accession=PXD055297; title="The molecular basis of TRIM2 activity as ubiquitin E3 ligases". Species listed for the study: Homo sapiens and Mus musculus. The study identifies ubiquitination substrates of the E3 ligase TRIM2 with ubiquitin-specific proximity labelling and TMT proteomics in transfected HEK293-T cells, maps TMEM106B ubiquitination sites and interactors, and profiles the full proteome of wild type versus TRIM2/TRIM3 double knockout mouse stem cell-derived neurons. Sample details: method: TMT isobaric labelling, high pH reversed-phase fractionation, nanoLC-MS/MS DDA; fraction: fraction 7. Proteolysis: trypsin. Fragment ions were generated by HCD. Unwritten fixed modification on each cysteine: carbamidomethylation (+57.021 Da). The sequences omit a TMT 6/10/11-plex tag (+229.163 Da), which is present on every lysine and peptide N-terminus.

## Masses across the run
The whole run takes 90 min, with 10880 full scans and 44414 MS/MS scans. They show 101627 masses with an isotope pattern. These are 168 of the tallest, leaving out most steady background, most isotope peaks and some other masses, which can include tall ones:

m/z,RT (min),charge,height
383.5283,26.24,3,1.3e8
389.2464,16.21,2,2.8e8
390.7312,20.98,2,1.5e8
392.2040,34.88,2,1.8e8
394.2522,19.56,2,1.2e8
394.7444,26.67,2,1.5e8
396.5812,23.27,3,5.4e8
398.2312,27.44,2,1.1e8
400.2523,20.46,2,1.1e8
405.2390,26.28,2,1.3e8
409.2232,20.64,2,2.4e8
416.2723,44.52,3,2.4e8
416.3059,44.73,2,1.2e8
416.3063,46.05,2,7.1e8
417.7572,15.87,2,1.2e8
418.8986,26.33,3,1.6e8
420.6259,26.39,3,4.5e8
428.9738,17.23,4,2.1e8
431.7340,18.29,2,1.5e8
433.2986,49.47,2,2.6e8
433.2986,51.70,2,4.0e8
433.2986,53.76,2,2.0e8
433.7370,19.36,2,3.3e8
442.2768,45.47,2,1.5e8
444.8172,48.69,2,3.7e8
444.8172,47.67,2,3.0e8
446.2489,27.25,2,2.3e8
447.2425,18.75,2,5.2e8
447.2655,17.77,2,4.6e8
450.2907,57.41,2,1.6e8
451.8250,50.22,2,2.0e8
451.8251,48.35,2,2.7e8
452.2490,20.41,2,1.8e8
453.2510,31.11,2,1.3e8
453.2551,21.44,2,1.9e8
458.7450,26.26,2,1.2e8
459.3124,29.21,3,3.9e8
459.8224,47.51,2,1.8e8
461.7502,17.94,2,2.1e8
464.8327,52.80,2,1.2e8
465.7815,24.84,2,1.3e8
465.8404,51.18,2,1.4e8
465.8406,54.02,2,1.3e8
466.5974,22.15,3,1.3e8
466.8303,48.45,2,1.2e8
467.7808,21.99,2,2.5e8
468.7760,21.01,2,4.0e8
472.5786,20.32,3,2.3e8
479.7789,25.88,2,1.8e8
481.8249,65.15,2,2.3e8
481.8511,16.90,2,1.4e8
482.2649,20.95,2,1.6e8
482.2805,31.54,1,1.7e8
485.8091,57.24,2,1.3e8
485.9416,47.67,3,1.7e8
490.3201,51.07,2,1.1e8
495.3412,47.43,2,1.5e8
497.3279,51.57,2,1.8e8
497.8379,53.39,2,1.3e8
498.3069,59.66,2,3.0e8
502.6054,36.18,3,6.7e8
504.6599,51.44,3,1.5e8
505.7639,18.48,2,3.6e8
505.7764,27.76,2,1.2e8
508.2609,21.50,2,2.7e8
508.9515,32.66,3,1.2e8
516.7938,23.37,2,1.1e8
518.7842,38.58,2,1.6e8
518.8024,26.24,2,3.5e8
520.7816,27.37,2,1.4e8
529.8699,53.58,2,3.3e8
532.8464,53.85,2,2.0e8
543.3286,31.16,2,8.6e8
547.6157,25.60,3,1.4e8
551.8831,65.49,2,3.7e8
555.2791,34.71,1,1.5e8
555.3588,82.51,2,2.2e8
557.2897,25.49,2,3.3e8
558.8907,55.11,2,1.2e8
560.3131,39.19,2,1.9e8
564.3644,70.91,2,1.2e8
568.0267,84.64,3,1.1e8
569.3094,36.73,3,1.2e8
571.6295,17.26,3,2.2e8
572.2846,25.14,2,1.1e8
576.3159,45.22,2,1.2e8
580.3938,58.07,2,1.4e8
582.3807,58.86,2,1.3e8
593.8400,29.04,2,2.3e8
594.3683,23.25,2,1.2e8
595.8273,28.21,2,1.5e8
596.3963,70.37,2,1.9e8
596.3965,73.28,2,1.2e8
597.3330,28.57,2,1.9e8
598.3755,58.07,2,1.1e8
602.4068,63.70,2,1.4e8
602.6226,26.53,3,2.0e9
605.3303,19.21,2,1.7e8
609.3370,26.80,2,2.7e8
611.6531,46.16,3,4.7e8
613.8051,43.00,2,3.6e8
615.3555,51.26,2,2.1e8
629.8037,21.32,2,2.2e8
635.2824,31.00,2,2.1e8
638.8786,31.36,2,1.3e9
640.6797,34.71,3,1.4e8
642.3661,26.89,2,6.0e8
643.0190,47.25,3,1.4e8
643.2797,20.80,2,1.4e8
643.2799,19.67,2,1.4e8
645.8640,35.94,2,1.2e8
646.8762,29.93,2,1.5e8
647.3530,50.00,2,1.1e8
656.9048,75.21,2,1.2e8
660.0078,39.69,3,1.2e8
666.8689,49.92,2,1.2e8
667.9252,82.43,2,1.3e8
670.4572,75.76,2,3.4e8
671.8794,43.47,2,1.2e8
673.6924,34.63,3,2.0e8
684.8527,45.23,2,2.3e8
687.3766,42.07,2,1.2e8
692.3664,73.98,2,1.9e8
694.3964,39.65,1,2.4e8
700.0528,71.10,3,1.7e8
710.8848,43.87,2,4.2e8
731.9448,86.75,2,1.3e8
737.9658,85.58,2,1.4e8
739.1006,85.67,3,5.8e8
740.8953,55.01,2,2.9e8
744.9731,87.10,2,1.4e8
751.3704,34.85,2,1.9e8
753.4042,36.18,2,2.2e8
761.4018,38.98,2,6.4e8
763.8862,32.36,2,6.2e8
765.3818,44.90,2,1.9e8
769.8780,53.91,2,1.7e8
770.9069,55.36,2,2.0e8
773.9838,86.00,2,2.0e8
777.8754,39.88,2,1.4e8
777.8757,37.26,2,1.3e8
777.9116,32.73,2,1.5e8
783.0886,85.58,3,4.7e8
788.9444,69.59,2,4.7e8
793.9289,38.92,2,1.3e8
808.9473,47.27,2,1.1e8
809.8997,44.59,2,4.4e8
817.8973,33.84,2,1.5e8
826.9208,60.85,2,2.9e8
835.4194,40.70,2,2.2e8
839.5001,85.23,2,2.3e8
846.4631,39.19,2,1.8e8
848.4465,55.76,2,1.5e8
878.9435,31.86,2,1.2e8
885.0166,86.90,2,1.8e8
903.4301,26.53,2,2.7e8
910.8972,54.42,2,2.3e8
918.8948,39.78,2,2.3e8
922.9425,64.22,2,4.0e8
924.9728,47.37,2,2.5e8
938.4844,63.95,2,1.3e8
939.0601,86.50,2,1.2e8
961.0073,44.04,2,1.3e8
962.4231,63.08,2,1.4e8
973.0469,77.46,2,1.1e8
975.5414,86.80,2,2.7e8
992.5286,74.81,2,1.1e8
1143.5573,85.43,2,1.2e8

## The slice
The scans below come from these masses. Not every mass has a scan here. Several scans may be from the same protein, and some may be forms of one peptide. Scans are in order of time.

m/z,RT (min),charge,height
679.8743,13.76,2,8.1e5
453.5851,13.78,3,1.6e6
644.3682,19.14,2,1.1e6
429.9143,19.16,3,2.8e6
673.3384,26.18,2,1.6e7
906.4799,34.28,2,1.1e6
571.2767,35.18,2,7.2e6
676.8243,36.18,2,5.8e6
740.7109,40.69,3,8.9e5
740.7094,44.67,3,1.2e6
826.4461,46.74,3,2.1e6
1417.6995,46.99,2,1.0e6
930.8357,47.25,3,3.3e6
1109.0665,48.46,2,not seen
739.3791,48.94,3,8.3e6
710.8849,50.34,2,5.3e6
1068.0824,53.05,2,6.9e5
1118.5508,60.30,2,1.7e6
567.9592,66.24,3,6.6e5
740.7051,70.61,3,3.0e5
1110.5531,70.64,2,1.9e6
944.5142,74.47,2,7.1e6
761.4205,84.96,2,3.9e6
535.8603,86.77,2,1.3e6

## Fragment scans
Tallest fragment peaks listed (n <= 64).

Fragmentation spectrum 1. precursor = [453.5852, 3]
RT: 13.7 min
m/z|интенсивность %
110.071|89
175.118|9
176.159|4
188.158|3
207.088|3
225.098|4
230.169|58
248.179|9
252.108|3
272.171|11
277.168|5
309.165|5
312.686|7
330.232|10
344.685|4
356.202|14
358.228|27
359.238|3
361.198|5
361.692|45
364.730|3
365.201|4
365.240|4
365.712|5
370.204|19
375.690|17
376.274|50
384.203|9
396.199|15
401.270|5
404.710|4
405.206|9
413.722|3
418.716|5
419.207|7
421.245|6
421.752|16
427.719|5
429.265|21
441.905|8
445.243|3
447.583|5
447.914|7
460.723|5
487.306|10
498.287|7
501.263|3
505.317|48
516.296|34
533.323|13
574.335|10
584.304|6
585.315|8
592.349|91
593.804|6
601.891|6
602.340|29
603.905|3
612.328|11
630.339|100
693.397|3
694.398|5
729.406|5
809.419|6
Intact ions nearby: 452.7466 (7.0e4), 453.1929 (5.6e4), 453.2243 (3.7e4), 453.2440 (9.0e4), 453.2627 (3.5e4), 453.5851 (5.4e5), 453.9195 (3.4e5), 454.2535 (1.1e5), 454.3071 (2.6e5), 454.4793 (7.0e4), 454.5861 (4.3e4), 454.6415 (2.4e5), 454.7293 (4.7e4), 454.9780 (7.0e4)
Marked peaks: {"y1": 376.274, "y2": 505.317, "y3": 592.349, "y4": 729.406, "y7^2": 501.263, "b1": 358.228, "b2": 429.265, "b3": 516.296, "b4": 630.339, "b5^2": 384.203, "b6^2": 427.719, "y2-H2O": 487.306, "y3-H2O": 574.335, "y4-H2O^2": 356.202, "b3-H2O": 498.287, "b4-H2O": 612.328, "b5-NH3^2": 375.690, "b6-H2O^2": 418.716, "b6-NH3^2": 419.207, "a1": 330.232, "a2": 401.270, "a4": 602.340, "prec-H2O^3": 447.583, "prec-NH3^3": 447.914, "internal HS-H2O": 207.088, "internal HS": 225.098, "internal NH": 252.108, "H immonium": 110.071, "tag ion": 230.169}
Rank 1: QASNHSEK - secure
Protein: Histone-lysine N-methyltransferase NSD3 (Nsd3, Q6P2L6)

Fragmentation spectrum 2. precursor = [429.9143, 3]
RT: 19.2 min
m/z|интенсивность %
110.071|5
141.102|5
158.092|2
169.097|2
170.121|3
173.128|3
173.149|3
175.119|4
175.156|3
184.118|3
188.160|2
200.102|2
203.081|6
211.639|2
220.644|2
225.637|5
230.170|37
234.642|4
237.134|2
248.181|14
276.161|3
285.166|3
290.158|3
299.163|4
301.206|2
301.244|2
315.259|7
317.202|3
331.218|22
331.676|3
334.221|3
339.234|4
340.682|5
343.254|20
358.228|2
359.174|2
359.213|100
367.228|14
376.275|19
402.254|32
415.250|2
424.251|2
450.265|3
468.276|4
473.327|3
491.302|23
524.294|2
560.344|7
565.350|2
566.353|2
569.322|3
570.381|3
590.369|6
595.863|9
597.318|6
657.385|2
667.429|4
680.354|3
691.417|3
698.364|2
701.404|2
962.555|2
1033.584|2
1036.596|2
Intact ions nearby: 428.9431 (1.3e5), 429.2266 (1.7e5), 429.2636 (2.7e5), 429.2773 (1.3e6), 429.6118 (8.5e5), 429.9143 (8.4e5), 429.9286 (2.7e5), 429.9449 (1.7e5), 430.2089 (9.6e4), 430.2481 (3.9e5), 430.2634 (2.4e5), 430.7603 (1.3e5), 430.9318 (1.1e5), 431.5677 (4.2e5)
Marked peaks: {"y1": 376.275, "y2": 491.302, "y3": 590.369, "y4": 691.417, "b1": 367.228, "b1^2": 184.118, "b2": 468.276, "b2^2": 234.642, "b3": 597.318, "b3^2": 299.163, "b4": 698.364, "b2-H2O": 450.265, "b2-H2O^2": 225.637, "b3-H2O^2": 290.158, "b4-H2O": 680.354, "b4-H2O^2": 340.682, "a1": 339.234, "a3": 569.322, "H immonium": 110.071, "tag ion": 230.170}
Rank 1: HTETVDK - secure
Protein: Zinc finger protein 638 (Znf638, Q61464)

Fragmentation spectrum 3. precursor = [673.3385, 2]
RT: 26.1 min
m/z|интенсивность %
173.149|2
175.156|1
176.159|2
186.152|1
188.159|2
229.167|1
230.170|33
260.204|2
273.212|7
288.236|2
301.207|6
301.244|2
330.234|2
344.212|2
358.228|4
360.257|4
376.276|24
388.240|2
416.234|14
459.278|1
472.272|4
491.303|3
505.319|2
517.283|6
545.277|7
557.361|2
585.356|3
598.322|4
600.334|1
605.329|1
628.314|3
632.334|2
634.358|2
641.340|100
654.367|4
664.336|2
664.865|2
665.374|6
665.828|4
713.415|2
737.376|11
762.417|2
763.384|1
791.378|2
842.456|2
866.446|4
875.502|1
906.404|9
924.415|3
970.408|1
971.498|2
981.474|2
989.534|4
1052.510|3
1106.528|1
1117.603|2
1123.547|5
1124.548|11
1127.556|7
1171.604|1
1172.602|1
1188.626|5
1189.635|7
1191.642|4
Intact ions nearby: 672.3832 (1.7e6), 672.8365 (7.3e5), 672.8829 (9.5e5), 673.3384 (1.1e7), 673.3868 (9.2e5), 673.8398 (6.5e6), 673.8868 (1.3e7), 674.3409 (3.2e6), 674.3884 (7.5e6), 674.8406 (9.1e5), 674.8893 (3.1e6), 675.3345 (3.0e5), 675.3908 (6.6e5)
Marked peaks: {"y1": 376.276, "y2": 491.303, "y3": 654.367, "b1": 301.207, "b2": 416.234, "b3": 545.277, "b6": 970.408, "y5-CH4SO": 866.446, "y6-CH4SO": 981.474, "b4-CH4SO": 628.314, "b5-CH4SO": 791.378, "b6-CH4SO": 906.404, "a1": 273.212, "a2": 388.240, "a3": 517.283, "prec-CH4SO^2": 641.340, "prec-H2O^2": 664.336, "tag ion": 230.170}
Rank 1: ADEM[Oxidation]YDK - secure
Protein: Mitochondrial import receptor subunit TOM70 (Tomm70, Q9CZW5)

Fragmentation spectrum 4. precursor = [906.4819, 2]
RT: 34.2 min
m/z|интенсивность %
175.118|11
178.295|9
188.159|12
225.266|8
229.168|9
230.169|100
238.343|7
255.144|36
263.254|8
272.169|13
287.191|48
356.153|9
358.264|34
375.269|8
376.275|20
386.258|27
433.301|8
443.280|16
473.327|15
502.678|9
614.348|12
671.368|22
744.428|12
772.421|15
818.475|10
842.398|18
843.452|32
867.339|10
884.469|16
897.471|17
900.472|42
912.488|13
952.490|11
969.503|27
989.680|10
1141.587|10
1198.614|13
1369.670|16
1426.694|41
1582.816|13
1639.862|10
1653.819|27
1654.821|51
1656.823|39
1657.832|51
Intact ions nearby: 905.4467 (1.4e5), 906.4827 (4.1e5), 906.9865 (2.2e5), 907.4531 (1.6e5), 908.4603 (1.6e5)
Marked peaks: {"y1": 175.118, "y2": 272.169, "y10": 912.488, "y11": 969.503, "y17": 1369.670, "y18": 1426.694, "b1": 287.191, "b2": 386.258, "b3": 443.280, "b6": 614.348, "b7": 671.368, "b8": 772.421, "b9": 843.452, "b10": 900.472, "b13": 1141.587, "b14": 1198.614, "y2-NH3": 255.144, "y11-NH3": 952.490, "a2": 358.264, "prec-H2O^2": 897.471, "tag ion": 230.169}
Rank 1: GVGGGGGTAGPGSGAGTLPR - secure
Protein: Mitochondrial import receptor subunit TOM70 (Tomm70, Q9CZW5)

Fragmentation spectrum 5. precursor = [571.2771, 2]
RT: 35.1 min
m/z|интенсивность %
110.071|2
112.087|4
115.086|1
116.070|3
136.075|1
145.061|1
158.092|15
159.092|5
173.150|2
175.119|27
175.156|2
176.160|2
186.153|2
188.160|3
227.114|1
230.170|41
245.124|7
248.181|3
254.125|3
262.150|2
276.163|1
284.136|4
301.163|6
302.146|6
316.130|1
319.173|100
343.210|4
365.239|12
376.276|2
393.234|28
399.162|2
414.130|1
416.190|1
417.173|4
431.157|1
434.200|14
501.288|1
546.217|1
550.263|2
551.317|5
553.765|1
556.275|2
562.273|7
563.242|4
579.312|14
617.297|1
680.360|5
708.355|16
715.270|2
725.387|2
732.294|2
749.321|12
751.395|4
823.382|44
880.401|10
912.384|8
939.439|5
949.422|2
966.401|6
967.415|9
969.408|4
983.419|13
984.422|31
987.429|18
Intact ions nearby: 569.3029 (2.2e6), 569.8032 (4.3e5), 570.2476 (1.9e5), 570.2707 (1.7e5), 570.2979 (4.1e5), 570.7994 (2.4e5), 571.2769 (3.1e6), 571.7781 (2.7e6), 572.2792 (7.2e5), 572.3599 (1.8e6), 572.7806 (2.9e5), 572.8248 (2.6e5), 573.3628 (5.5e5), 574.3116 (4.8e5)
Marked peaks: {"y1": 175.119, "y2": 262.150, "y3": 319.173, "y4": 434.200, "y5": 563.242, "y6": 749.321, "b1": 393.234, "b2": 579.312, "b3": 708.355, "b4": 823.382, "b5": 880.401, "y1-NH3": 158.092, "y2-NH3": 245.124, "y3-H2O": 301.163, "y3-NH3": 302.146, "y4-H2O": 416.190, "y4-NH3": 417.173, "y5-NH3": 546.217, "y6-NH3": 732.294, "b6-H2O": 949.422, "a1": 365.239, "a2": 551.317, "a3": 680.360, "prec-H2O^2": 562.273, "internal GS": 145.061, "internal WE": 316.130, "internal WED": 431.157, "R-NH3 immonium": 112.087, "Y immonium": 136.075, "W immonium": 159.092, "tag ion": 230.170}
Rank 1: YWEDGSR - secure
Protein: Ganglioside-induced differentiation-associated protein 1-like 1 (Gdap1l1, Q8VE33)

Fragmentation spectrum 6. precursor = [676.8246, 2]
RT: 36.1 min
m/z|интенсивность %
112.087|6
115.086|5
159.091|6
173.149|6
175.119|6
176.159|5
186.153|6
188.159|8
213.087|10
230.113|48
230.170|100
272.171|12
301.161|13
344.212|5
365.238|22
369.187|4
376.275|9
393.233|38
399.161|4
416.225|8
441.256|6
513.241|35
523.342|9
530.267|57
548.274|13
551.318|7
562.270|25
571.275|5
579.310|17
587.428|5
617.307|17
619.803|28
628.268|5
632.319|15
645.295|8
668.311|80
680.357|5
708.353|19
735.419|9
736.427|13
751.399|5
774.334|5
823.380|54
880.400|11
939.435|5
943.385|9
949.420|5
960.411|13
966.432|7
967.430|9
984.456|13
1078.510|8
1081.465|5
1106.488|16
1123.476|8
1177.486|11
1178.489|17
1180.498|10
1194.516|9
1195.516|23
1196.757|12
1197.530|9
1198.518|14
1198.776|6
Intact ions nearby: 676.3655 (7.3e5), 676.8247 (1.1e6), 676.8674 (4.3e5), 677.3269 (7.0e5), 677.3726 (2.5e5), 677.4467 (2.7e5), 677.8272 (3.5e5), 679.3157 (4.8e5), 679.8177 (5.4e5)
Against scan 5, this peptide measures about 211.10 Da heavier. Shared peaks include scan 5's b1, b2, b3, b4 and b5. Shifted by that mass: that scan's y3 to 530.267 (y5 here), y4 to 645.295 (y6 here), y5 to 774.334 (y7 here), y6 to 960.411 (y8 here).
Marked peaks: {"y2": 230.113, "y5": 530.267, "y6": 645.295, "y7": 774.334, "y8": 960.411, "b1": 393.233, "b2": 579.310, "b3": 708.353, "b4": 823.380, "b5": 880.400, "b6": 967.430, "b7^2": 562.270, "y2-NH3": 213.087, "y3-NH3": 369.187, "y5-NH3": 513.241, "y6-NH3": 628.268, "y8-NH3": 943.385, "b6-H2O": 949.420, "a1": 365.238, "a2": 551.318, "a3": 680.357, "a6": 939.435, "prec-NH3^2": 668.311, "internal GSR": 301.161, "R-NH3 immonium": 112.087, "W immonium": 159.091, "tag ion": 230.170}
Rank 1: YWEDGSRPN - secure
Protein: Ganglioside-induced differentiation-associated protein 1-like 1 (Gdap1l1, Q8VE33)

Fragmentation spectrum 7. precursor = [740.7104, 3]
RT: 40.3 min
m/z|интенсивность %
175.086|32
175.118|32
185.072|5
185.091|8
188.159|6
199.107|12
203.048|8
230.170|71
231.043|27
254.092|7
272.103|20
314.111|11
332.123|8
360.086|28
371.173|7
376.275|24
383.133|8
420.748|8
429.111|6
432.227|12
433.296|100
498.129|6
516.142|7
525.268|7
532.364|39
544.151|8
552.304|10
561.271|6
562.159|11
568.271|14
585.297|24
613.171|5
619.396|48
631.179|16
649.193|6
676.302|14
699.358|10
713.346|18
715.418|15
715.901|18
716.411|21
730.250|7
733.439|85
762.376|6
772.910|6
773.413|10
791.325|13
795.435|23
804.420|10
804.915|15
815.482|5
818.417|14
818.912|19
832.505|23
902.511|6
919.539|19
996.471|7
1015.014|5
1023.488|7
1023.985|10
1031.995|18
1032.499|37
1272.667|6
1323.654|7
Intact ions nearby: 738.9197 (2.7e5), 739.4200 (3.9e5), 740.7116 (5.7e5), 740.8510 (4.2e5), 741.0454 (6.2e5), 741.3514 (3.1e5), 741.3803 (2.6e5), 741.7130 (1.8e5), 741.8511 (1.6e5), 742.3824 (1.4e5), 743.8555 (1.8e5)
Marked peaks: {"y1": 175.118, "y5": 585.297, "y7": 795.435, "y11^2": 772.910, "b2": 432.227, "b3": 561.271, "b4": 676.302, "b5": 791.325, "b8^2": 713.346, "b10^2": 818.417, "y5-NH3": 568.271, "tag ion": 230.170, "y11^2 M+1": 773.413, "b10^2 M+1": 818.912}
Rank 1: SDEDDW[Trp->Kynurenin]SKPLPPSER - probable
Protein: ATP-dependent RNA helicase DDX3X (Ddx3x, Q62167) (or a close relative)

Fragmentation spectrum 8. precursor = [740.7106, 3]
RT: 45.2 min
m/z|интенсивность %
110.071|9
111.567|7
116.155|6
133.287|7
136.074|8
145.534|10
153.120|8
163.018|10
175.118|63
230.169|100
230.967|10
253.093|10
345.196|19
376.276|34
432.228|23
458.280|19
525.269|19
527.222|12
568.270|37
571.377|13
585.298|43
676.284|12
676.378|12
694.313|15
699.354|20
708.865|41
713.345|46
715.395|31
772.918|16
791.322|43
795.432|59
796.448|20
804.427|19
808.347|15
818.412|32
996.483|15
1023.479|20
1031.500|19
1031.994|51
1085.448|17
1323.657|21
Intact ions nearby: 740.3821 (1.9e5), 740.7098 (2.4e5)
Marked peaks: {"y1": 175.118, "y5": 585.298, "y7": 795.432, "y10^2": 715.395, "y11^2": 772.918, "b2": 432.228, "b5": 791.322, "b8^2": 713.345, "b10^2": 818.412, "y5-NH3": 568.270, "tag ion": 230.169}
Rank 1: SDEDDW[Trp->Kynurenin]SKPLPPSER - uncertain
Protein: ATP-dependent RNA helicase DDX3X (Ddx3x, Q62167) (or a close relative), if the peptide is right

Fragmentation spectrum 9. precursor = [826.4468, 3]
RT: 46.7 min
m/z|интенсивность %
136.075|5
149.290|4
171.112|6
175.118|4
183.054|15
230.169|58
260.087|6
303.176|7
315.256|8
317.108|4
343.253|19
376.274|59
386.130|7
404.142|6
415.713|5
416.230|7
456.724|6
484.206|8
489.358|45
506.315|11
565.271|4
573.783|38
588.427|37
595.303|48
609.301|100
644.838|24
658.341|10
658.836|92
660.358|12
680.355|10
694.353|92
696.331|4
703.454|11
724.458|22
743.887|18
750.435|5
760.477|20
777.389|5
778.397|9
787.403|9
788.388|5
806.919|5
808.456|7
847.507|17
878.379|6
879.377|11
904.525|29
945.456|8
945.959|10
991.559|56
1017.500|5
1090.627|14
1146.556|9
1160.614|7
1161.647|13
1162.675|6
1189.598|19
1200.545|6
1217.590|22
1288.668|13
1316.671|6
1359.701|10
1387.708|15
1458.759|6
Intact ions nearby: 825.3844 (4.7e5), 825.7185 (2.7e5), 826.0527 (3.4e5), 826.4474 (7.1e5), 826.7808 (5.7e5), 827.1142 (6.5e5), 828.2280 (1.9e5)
Marked peaks: {"y1": 376.274, "y2": 489.358, "y3": 588.427, "y4": 703.454, "y5": 760.477, "y6": 847.507, "y7": 904.525, "y8": 991.559, "y9": 1090.627, "b2": 416.230, "b5^2": 415.713, "b9": 1146.556, "b9^2": 573.783, "b10": 1217.590, "b10^2": 609.301, "b11": 1316.671, "b11^2": 658.836, "b12": 1387.708, "b12^2": 694.353, "b13^2": 743.887, "b14^2": 787.403, "b18^2": 945.456, "b9-NH3^2": 565.271, "b14-H2O^2": 778.397, "a10": 1189.598, "a11": 1288.668, "a12": 1359.701, "internal AV": 171.112, "internal SGD": 260.087, "internal GSGD": 317.108, "tag ion": 230.169, "b18^2 M+1": 945.959}
Rank 1: ADREETTGGAVAVSGSGDVLK - secure
Protein: Bromodomain adjacent to zinc finger domain protein 2A (Baz2a, Q91YE5)

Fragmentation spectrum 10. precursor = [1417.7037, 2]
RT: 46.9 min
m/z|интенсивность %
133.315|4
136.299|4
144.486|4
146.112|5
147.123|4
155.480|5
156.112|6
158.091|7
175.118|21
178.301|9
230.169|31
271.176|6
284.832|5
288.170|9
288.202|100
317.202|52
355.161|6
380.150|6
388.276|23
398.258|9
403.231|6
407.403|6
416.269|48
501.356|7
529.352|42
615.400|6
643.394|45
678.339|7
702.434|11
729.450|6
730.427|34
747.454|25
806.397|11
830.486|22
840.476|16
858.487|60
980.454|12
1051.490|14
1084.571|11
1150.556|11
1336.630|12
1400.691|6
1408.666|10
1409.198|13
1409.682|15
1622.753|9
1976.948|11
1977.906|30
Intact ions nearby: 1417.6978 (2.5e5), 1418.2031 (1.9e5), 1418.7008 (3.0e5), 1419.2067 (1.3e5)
Marked peaks: {"y1": 175.118, "y2": 288.202, "y3": 403.231, "y6": 678.339, "y7": 806.397, "y9": 980.454, "y10": 1051.490, "y11": 1150.556, "y13": 1336.630, "y16": 1622.753, "b1": 317.202, "b2": 416.269, "b3": 529.352, "b4": 643.394, "b5": 730.427, "b6": 858.487, "b8": 1084.571, "y1-NH3": 158.091, "y2-NH3": 271.176, "b2-H2O": 398.258, "b6-H2O": 840.476, "a2": 388.276, "a3": 501.356, "a4": 615.400, "a5": 702.434, "a6": 830.486, "prec-NH3^2": 1409.198, "internal QPE": 355.161, "tag ion": 230.169}
Rank 1: SVLNSQPEQTNAGEVASSQSSTDLR - secure
Protein: Histone-lysine N-methyltransferase NSD3 (Nsd3, Q6P2L6)

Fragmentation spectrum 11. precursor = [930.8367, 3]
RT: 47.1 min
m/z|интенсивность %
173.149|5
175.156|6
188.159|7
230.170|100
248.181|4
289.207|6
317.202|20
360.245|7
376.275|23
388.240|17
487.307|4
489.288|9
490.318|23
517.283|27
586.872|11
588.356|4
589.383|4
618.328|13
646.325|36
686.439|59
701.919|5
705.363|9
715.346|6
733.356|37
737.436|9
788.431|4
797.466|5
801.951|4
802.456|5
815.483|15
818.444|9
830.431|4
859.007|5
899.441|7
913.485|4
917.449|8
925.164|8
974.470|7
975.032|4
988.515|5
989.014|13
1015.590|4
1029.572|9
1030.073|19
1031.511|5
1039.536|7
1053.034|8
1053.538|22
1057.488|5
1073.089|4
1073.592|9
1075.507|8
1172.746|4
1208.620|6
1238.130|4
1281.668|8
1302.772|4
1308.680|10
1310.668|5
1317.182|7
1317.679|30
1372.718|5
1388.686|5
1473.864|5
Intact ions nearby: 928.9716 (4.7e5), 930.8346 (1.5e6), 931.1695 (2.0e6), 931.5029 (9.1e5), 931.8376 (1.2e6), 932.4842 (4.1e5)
Marked peaks: {"y1": 376.275, "y2": 490.318, "y3": 589.383, "y4": 686.439, "y5": 815.483, "y6": 1172.746, "y6^2": 586.872, "y8^2": 701.919, "y9": 1473.864, "y9^2": 737.436, "y10^2": 801.951, "y15^2": 1029.572, "y16^2": 1073.089, "b1": 317.202, "b2": 388.240, "b3": 517.283, "b4": 646.325, "b5": 733.356, "b7": 917.449, "b8": 974.470, "b9": 1075.507, "b12": 1388.686, "b15^2": 988.515, "b16^2": 1053.034, "y5-H2O": 797.466, "b5-H2O": 715.346, "b9-H2O": 1057.488, "a1": 289.207, "a2": 360.245, "a3": 489.288, "a4": 618.328, "a5": 705.363, "prec-NH3^3": 925.164, "internal EK": 487.307, "internal TEK": 588.356, "tag ion": 230.170, "y10^2 M+1": 802.456, "y15^2 M+1": 1030.073, "y16^2 M+1": 1073.592}
Rank 1: SAEESPSGTLEATEKEPVNK - secure
Protein: Zinc finger protein 638 (Znf638, Q61464)

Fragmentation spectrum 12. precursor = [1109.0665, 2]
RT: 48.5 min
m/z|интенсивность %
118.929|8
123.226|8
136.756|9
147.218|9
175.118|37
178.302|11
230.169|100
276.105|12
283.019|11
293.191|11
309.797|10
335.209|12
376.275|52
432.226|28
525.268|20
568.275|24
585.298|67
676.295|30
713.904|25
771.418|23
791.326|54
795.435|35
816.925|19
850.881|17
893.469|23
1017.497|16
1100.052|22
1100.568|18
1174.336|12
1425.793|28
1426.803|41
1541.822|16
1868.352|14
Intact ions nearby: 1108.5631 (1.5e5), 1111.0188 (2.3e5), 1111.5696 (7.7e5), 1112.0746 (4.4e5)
Marked peaks: {"y1": 175.118, "y5": 585.298, "y7": 795.435, "y10": 1425.793, "b2": 432.226, "b4": 676.295, "b5": 791.326, "y5-NH3": 568.275, "prec-NH3^2": 1100.052, "tag ion": 230.169, "y10 M+1": 1426.803}
Rank 1: SDEDDWSKPLPPSER at M+1 - probable
Protein: ATP-dependent RNA helicase DDX3X (Ddx3x, Q62167) (or a close relative)

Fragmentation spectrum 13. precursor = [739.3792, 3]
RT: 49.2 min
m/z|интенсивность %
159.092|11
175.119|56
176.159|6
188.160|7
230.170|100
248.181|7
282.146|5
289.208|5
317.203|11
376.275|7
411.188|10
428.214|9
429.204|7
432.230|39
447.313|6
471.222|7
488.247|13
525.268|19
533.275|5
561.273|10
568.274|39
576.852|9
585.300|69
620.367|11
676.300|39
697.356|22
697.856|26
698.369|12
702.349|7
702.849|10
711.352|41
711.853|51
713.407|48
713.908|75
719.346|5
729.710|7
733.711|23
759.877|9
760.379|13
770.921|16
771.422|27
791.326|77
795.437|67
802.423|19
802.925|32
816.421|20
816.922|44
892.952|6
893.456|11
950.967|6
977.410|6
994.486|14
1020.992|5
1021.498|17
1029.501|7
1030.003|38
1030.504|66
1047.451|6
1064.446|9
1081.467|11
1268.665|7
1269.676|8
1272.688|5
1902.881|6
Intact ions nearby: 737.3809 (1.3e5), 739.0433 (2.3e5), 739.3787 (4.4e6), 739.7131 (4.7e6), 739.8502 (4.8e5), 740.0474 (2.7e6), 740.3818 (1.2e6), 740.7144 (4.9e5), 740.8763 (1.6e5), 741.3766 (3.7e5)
Against scan 7, this peptide measures about 3.99 Da lighter. Recurring here: scan 7's b2, b3, b4, b5, y1, y5 and y7. Shifted by that mass, divided by the ion's charge: that scan's b8^2 to 711.352, b10^2 to 816.421, y11^2 to 770.921.
Marked peaks: {"y1": 175.119, "y4": 488.247, "y5": 585.300, "y7": 795.437, "y8^2": 576.852, "y9^2": 620.367, "y10^2": 713.407, "y11^2": 770.921, "y13^2": 892.952, "b1": 317.203, "b2": 432.230, "b3": 561.273, "b4": 676.300, "b5": 791.326, "b6": 977.410, "b7": 1064.446, "b8^2": 711.352, "b9^2": 759.877, "b10^2": 816.421, "y4-NH3": 471.222, "y5-NH3": 568.274, "b8-H2O^2": 702.349, "a1": 289.208, "a3": 533.275, "prec-NH3^3": 733.711, "internal PPS": 282.146, "internal PPSE": 411.188, "W immonium": 159.092, "tag ion": 230.170, "b8-H2O^2 M+1": 702.849, "b8^2 M+1": 711.853, "y10^2 M+1": 713.908, "b9^2 M+1": 760.379, "y11^2 M+1": 771.422, "y13^2 M+1": 893.456}
Rank 1: SDEDDWSKPLPPSER - secure
Protein: ATP-dependent RNA helicase DDX3X (Ddx3x, Q62167) (or a close relative)

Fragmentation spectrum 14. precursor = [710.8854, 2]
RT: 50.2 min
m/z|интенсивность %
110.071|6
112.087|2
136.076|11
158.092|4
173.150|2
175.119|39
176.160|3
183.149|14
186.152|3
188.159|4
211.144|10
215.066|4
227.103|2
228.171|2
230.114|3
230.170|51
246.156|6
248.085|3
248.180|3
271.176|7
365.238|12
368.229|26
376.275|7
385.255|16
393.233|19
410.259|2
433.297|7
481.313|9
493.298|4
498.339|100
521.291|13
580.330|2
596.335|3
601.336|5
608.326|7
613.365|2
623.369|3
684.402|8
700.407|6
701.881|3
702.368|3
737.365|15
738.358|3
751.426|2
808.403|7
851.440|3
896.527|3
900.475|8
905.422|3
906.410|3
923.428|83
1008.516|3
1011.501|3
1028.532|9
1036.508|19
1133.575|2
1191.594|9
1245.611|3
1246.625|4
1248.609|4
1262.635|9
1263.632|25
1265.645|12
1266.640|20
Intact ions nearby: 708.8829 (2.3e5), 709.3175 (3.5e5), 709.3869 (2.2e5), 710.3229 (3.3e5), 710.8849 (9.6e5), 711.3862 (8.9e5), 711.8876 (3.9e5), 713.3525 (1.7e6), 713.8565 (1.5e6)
Marked peaks: {"y1": 175.119, "y3": 385.255, "y4": 498.339, "y5": 613.365, "y6": 684.402, "y8": 900.475, "y9": 1028.532, "b1": 393.233, "b2": 521.291, "b3": 608.326, "b4": 737.365, "b5": 808.403, "b6": 923.428, "b7": 1036.508, "b8": 1133.575, "y1-NH3": 158.092, "y2-NH3": 271.176, "y3-NH3": 368.229, "y4-NH3": 481.313, "y5-NH3": 596.335, "y9-NH3": 1011.501, "b6-H2O": 905.422, "b6-NH3": 906.410, "a1": 365.238, "a2": 493.298, "a3": 580.330, "a7": 1008.516, "prec-H2O^2": 701.881, "prec-NH3^2": 702.368, "internal LP-CO": 183.149, "internal LP": 211.144, "R-NH3 immonium": 112.087, "Y immonium": 136.076, "tag ion": 230.170}
Rank 1: YQSEADLPIR - secure
Protein: Zinc finger protein 638 (Znf638, Q61464)

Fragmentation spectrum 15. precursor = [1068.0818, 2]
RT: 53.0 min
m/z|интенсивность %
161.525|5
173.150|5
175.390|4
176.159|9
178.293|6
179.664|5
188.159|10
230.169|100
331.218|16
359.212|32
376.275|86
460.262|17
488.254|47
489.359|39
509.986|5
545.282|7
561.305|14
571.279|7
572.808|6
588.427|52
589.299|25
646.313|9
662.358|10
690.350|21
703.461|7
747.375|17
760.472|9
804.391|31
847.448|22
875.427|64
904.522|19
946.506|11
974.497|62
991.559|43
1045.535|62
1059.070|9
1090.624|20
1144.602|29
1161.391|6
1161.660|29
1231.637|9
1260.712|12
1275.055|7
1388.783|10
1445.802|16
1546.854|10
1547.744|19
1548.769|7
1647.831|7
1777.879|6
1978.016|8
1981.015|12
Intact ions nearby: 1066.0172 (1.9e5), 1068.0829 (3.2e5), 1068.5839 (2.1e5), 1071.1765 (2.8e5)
Against scan 9, this peptide measures about 342.17 Da lighter. The peaks in common include that scan's y1, y2, y3, y4, y5, y7, y8 and y9. Shifted by that mass: that scan's b9 to 804.391 (b6 here), b10 to 875.427 (b7 here), b11 to 974.497 (b8 here), b12 to 1045.535 (b9 here).
Marked peaks: {"y1": 376.275, "y2": 489.359, "y3": 588.427, "y4": 703.461, "y5": 760.472, "y7": 904.522, "y8": 991.559, "y9": 1090.624, "y10": 1161.660, "y11": 1260.712, "y13": 1388.783, "y14": 1445.802, "y15": 1546.854, "b1": 359.212, "b2": 488.254, "b3": 589.299, "b4": 690.350, "b5": 747.375, "b6": 804.391, "b7": 875.427, "b8": 974.497, "b9": 1045.535, "b10": 1144.602, "b11": 1231.637, "b15": 1547.744, "a1": 331.218, "a2": 460.262, "a3": 561.305, "a4": 662.358, "a8": 946.506, "prec-H2O^2": 1059.070, "tag ion": 230.169}
Rank 1: EETTGGAVAVSGSGDVLK - secure
Protein: Bromodomain adjacent to zinc finger domain protein 2A (Baz2a, Q91YE5)

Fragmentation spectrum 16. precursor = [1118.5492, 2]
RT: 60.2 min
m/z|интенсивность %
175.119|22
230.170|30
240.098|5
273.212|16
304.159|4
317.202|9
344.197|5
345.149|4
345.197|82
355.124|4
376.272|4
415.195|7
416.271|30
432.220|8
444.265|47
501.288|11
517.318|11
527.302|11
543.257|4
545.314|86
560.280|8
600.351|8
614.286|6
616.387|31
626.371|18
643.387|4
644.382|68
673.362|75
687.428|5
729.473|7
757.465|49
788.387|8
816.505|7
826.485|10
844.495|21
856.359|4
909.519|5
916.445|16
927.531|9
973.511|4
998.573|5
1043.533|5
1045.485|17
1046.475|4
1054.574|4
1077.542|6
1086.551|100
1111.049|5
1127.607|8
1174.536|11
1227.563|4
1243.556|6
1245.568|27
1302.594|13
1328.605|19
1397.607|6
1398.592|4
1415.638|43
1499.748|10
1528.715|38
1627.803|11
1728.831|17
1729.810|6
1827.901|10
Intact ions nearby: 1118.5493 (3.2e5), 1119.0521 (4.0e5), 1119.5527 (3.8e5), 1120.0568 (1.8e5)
Marked peaks: {"y1": 175.119, "y2": 304.159, "y3": 432.220, "y4": 560.280, "y5": 673.362, "y6": 788.387, "y7": 916.445, "y8": 1045.485, "y9": 1174.536, "y10": 1245.568, "b1": 345.197, "b2": 444.265, "b3": 545.314, "b4": 644.382, "b5": 757.465, "b6": 844.495, "y3-NH3": 415.195, "y4-NH3": 543.257, "y10-H2O": 1227.563, "y10-H2O^2": 614.286, "y11-CH4SO": 1328.605, "y12-CH4SO": 1415.638, "y13-CH4SO": 1528.715, "y15-CH4SO": 1728.831, "y16-CH4SO": 1827.901, "b3-H2O": 527.302, "b4-H2O": 626.371, "b6-H2O": 826.485, "b7-CH4SO": 927.531, "b8-CH4SO": 998.573, "b9-CH4SO": 1127.607, "b12-CH4SO": 1499.748, "a1": 317.202, "a2": 416.271, "a3": 517.318, "a4": 616.387, "a5": 729.473, "a6": 816.505, "prec-CH4SO^2": 1086.551, "tag ion": 230.170}
Rank 1: DVTVLSM[Oxidation]AEEQDLQQER - secure
Protein: Zinc finger protein 638 (Znf638, Q61464)

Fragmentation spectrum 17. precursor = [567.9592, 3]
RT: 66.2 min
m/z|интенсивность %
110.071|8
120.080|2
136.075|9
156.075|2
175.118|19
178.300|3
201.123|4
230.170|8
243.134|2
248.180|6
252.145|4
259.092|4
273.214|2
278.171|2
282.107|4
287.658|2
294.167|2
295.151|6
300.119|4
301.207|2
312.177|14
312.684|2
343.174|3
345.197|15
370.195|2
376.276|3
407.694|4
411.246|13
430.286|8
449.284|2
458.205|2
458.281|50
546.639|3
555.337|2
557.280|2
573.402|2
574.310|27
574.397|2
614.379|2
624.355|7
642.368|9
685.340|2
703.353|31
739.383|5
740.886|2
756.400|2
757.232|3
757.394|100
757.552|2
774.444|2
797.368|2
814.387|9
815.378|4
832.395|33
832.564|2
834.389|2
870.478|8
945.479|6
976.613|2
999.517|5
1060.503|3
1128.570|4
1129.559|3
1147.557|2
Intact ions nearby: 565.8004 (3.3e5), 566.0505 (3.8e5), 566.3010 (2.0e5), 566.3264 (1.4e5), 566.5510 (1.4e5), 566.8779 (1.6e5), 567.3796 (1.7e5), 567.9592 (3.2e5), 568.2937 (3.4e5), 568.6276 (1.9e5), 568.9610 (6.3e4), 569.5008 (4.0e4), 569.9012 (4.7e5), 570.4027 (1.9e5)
Marked peaks: {"y1": 175.118, "y2": 312.177, "y3": 411.246, "y4": 574.310, "y4^2": 287.658, "y5": 703.353, "y6": 832.395, "y7": 945.479, "y8": 1060.503, "b1": 345.197, "b2": 458.281, "b3": 555.337, "b4": 642.368, "b5": 757.394, "b6": 870.478, "b7": 999.517, "b8": 1128.570, "y2-H2O": 294.167, "y2-NH3": 295.151, "y4-NH3": 557.280, "y5-H2O": 685.340, "y5-H2O^2": 343.174, "y6-H2O": 814.387, "y6-H2O^2": 407.694, "b4-H2O": 624.355, "b5-H2O": 739.383, "a2": 430.286, "internal IE": 243.134, "internal EE": 259.092, "internal PSD-H2O": 282.107, "internal PSD": 300.119, "H immonium": 110.071, "Y immonium": 136.075, "tag ion": 230.170}
Rank 1: DLPSDIEEYVHR - secure
Protein: ATP-dependent RNA helicase DDX3X (Ddx3x, Q62167) (or a close relative)

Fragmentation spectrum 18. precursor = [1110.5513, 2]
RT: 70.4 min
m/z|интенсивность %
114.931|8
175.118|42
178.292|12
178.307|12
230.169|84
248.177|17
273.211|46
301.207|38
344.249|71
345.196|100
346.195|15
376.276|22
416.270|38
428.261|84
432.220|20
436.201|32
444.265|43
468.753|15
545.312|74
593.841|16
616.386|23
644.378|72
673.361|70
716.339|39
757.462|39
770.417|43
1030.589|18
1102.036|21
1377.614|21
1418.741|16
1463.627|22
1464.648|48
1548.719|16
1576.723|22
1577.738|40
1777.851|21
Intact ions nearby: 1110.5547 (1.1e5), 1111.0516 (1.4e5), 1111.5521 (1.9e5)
Relative to scan 16, this peptide measures about 16.00 Da lighter. The peaks in common include that scan's b1, b2, b3, b4, b5, y1, y3 and y5.
Marked peaks: {"y1": 175.118, "y3": 432.220, "y5": 673.361, "y12": 1463.627, "y13": 1576.723, "b1": 345.196, "b2": 444.265, "b3": 545.312, "b4": 644.378, "b5": 757.462, "a2": 416.270, "a4": 616.386, "prec-NH3^2": 1102.036, "tag ion": 230.169, "y13 M+1": 1577.738}
Rank 1: DVTVLSMAEEQDLQQER - secure
Protein: Zinc finger protein 638 (Znf638, Q61464)

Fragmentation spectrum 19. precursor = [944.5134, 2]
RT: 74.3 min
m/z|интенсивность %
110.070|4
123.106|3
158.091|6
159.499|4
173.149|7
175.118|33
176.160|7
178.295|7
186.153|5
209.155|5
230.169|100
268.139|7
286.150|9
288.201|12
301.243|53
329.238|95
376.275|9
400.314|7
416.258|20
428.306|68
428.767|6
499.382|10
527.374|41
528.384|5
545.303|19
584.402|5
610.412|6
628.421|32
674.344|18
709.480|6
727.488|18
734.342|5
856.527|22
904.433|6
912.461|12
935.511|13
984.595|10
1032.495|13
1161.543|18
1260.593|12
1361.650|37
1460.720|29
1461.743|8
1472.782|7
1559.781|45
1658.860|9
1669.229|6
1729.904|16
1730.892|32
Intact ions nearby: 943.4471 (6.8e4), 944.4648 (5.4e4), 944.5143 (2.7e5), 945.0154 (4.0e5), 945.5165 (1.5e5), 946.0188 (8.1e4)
Marked peaks: {"y1": 175.118, "y3": 416.258, "y4": 545.303, "y5": 674.344, "y7": 904.433, "y8": 1032.495, "y9": 1161.543, "y10": 1260.593, "y11": 1361.650, "y12": 1460.720, "y13": 1559.781, "b1": 329.238, "b2": 428.306, "b3": 527.374, "b4": 628.421, "b5": 727.488, "b6": 856.527, "b7": 984.595, "y1-NH3": 158.091, "y2-NH3": 286.150, "b4-H2O": 610.412, "b5-H2O": 709.480, "a1": 301.243, "a2": 400.314, "a3": 499.382, "prec-H2O^2": 935.511, "tag ion": 230.169}
Rank 1: VVVTVEQTEEELQR - secure
Protein: Serine palmitoyltransferase 1 (Sptlc1, O35704)

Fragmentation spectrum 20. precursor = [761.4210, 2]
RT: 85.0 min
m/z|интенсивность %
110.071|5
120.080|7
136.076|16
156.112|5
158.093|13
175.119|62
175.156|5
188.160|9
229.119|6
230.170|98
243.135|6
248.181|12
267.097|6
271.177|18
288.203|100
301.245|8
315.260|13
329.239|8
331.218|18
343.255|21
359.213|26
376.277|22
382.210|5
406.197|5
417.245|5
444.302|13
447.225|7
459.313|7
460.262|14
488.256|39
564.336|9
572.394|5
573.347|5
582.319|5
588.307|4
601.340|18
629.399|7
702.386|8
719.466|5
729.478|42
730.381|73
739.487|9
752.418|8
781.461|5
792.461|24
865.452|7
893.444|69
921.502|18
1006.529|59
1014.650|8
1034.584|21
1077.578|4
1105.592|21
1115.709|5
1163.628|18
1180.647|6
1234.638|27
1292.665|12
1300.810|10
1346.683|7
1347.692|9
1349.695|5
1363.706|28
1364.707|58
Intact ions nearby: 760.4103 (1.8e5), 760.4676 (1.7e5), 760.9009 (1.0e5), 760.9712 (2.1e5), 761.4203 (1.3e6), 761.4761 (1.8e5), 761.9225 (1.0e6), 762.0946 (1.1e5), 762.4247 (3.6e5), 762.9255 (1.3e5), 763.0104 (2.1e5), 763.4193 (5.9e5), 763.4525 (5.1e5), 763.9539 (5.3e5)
Marked peaks: {"y1": 175.119, "y2": 288.203, "y3": 417.245, "y5": 629.399, "y6": 792.461, "y7": 921.502, "y8": 1034.584, "y9": 1163.628, "y9^2": 582.319, "b1": 359.213, "b2": 488.256, "b3": 601.340, "b4": 730.381, "b5": 893.444, "b6": 1006.529, "b7": 1105.592, "b8": 1234.638, "y1-NH3": 158.093, "y2-NH3": 271.177, "a1": 331.218, "a2": 460.262, "a3": 573.347, "a4": 702.386, "a5": 865.452, "prec-H2O^2": 752.418, "internal VE": 229.119, "internal EI": 243.135, "internal IEY": 406.197, "Y immonium": 136.076, "tag ion": 230.170}
Rank 1: EEIEYLVELR - secure
Protein: Sorting nexin-30 (Snx30, Q8CE50)

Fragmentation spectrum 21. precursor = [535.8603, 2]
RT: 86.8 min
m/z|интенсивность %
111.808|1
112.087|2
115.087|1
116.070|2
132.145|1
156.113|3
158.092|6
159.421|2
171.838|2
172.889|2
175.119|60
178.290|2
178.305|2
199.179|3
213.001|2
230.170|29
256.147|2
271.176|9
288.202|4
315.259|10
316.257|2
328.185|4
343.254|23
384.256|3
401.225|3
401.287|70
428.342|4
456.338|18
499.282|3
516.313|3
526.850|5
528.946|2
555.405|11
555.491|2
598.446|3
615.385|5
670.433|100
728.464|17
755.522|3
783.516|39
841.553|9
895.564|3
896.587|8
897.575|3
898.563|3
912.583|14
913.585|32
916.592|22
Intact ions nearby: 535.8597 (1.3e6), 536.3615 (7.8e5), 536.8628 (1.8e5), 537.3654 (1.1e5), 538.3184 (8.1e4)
Marked peaks: {"y1": 175.119, "y2": 288.202, "y3": 401.287, "y4": 516.313, "y5": 615.385, "y6": 728.464, "b1": 343.254, "b2": 456.338, "b3": 555.405, "b4": 670.433, "b5": 783.516, "y1-NH3": 158.092, "y2-NH3": 271.176, "y3-NH3": 384.256, "y4-NH3": 499.282, "a1": 315.259, "a2": 428.342, "a5": 755.522, "prec-H2O^2": 526.850, "internal LVD": 328.185, "R-NH3 immonium": 112.087, "tag ion": 230.170}
Rank 1: LLVDLIR - outside chance / ILVDLLR - outside chance / LLVDLLR - outside chance / LIVDLLR - outside chance
Protein: Importin subunit alpha-8 (Kpna7, C0LLJ0) (or a close relative)

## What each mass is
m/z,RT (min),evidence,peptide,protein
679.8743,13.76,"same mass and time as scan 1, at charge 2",QASNHSEK,Nsd3
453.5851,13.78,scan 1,QASNHSEK,Nsd3
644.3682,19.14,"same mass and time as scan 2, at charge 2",HTETVDK,Znf638
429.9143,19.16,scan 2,HTETVDK,Znf638
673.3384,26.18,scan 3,ADEM[Oxidation]YDK,Tomm70
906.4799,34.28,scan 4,GVGGGGGTAGPGSGAGTLPR,Tomm70
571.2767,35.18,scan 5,YWEDGSR,Gdap1l1
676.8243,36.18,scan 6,YWEDGSRPN,Gdap1l1
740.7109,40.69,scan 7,SDEDDW[Trp->Kynurenin]SKPLPPSER,Ddx3x (or a close relative)
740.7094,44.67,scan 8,SDEDDW[Trp->Kynurenin]SKPLPPSER (only a guess),"Ddx3x (or a close relative), if the peptide is right"
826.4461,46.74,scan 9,ADREETTGGAVAVSGSGDVLK,Baz2a
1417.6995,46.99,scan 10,SVLNSQPEQTNAGEVASSQSSTDLR,Nsd3
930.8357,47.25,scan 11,SAEESPSGTLEATEKEPVNK,Znf638
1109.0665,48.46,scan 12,SDEDDWSKPLPPSER at M+1,Ddx3x (or a close relative)
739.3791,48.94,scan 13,SDEDDWSKPLPPSER,Ddx3x (or a close relative)
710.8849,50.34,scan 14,YQSEADLPIR,Znf638
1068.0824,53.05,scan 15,EETTGGAVAVSGSGDVLK,Baz2a
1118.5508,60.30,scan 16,DVTVLSM[Oxidation]AEEQDLQQER,Znf638
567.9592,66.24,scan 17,DLPSDIEEYVHR,Ddx3x (or a close relative)
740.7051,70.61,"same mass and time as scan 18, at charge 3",DVTVLSMAEEQDLQQER,Znf638
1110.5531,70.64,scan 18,DVTVLSMAEEQDLQQER,Znf638
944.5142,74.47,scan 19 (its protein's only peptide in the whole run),VVVTVEQTEEELQR,Sptlc1 (rests on one peptide)
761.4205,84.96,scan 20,EEIEYLVELR,Snx30
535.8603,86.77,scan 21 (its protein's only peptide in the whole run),LLVDLIR (I or L uncertain),Kpna7 (or a close relative) (rests on one peptide)

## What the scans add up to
- Scans 1 and 10: 2 peptides of Histone-lysine N-methyltransferase NSD3 (Nsd3, Q6P2L6). These scans cover residues 346-353 and 424-448 of its 1439 residues.
- Scans 2, 11, 14, 16 and 18: 4 peptides of Zinc finger protein 638 (Znf638, Q61464). These scans cover residues 371-380, 597-603, 877-896 and 1656-1672 of its 1960 residues.
- Scans 3 and 4: 2 peptides of Mitochondrial import receptor subunit TOM70 (Tomm70, Q9CZW5). These scans cover residues 22-41 and 498-504 of its 611 residues.
- Scans 5 and 6: 2 peptides of Ganglioside-induced differentiation-associated protein 1-like 1 (Gdap1l1, Q8VE33). These scans cover residues 292-300 of its 370 residues.
- Scans 7, 12, 13 and 17: 2 peptides of ATP-dependent RNA helicase DDX3X (Ddx3x, Q62167). These scans cover residues 131-145 and 517-528 of its 662 residues. Each could also come from a close relative. Scan 8 may belong here too.
- Scans 9 and 15: 2 peptides of Bromodomain adjacent to zinc finger domain protein 2A (Baz2a, Q91YE5). These scans cover residues 515-535 of its 1889 residues.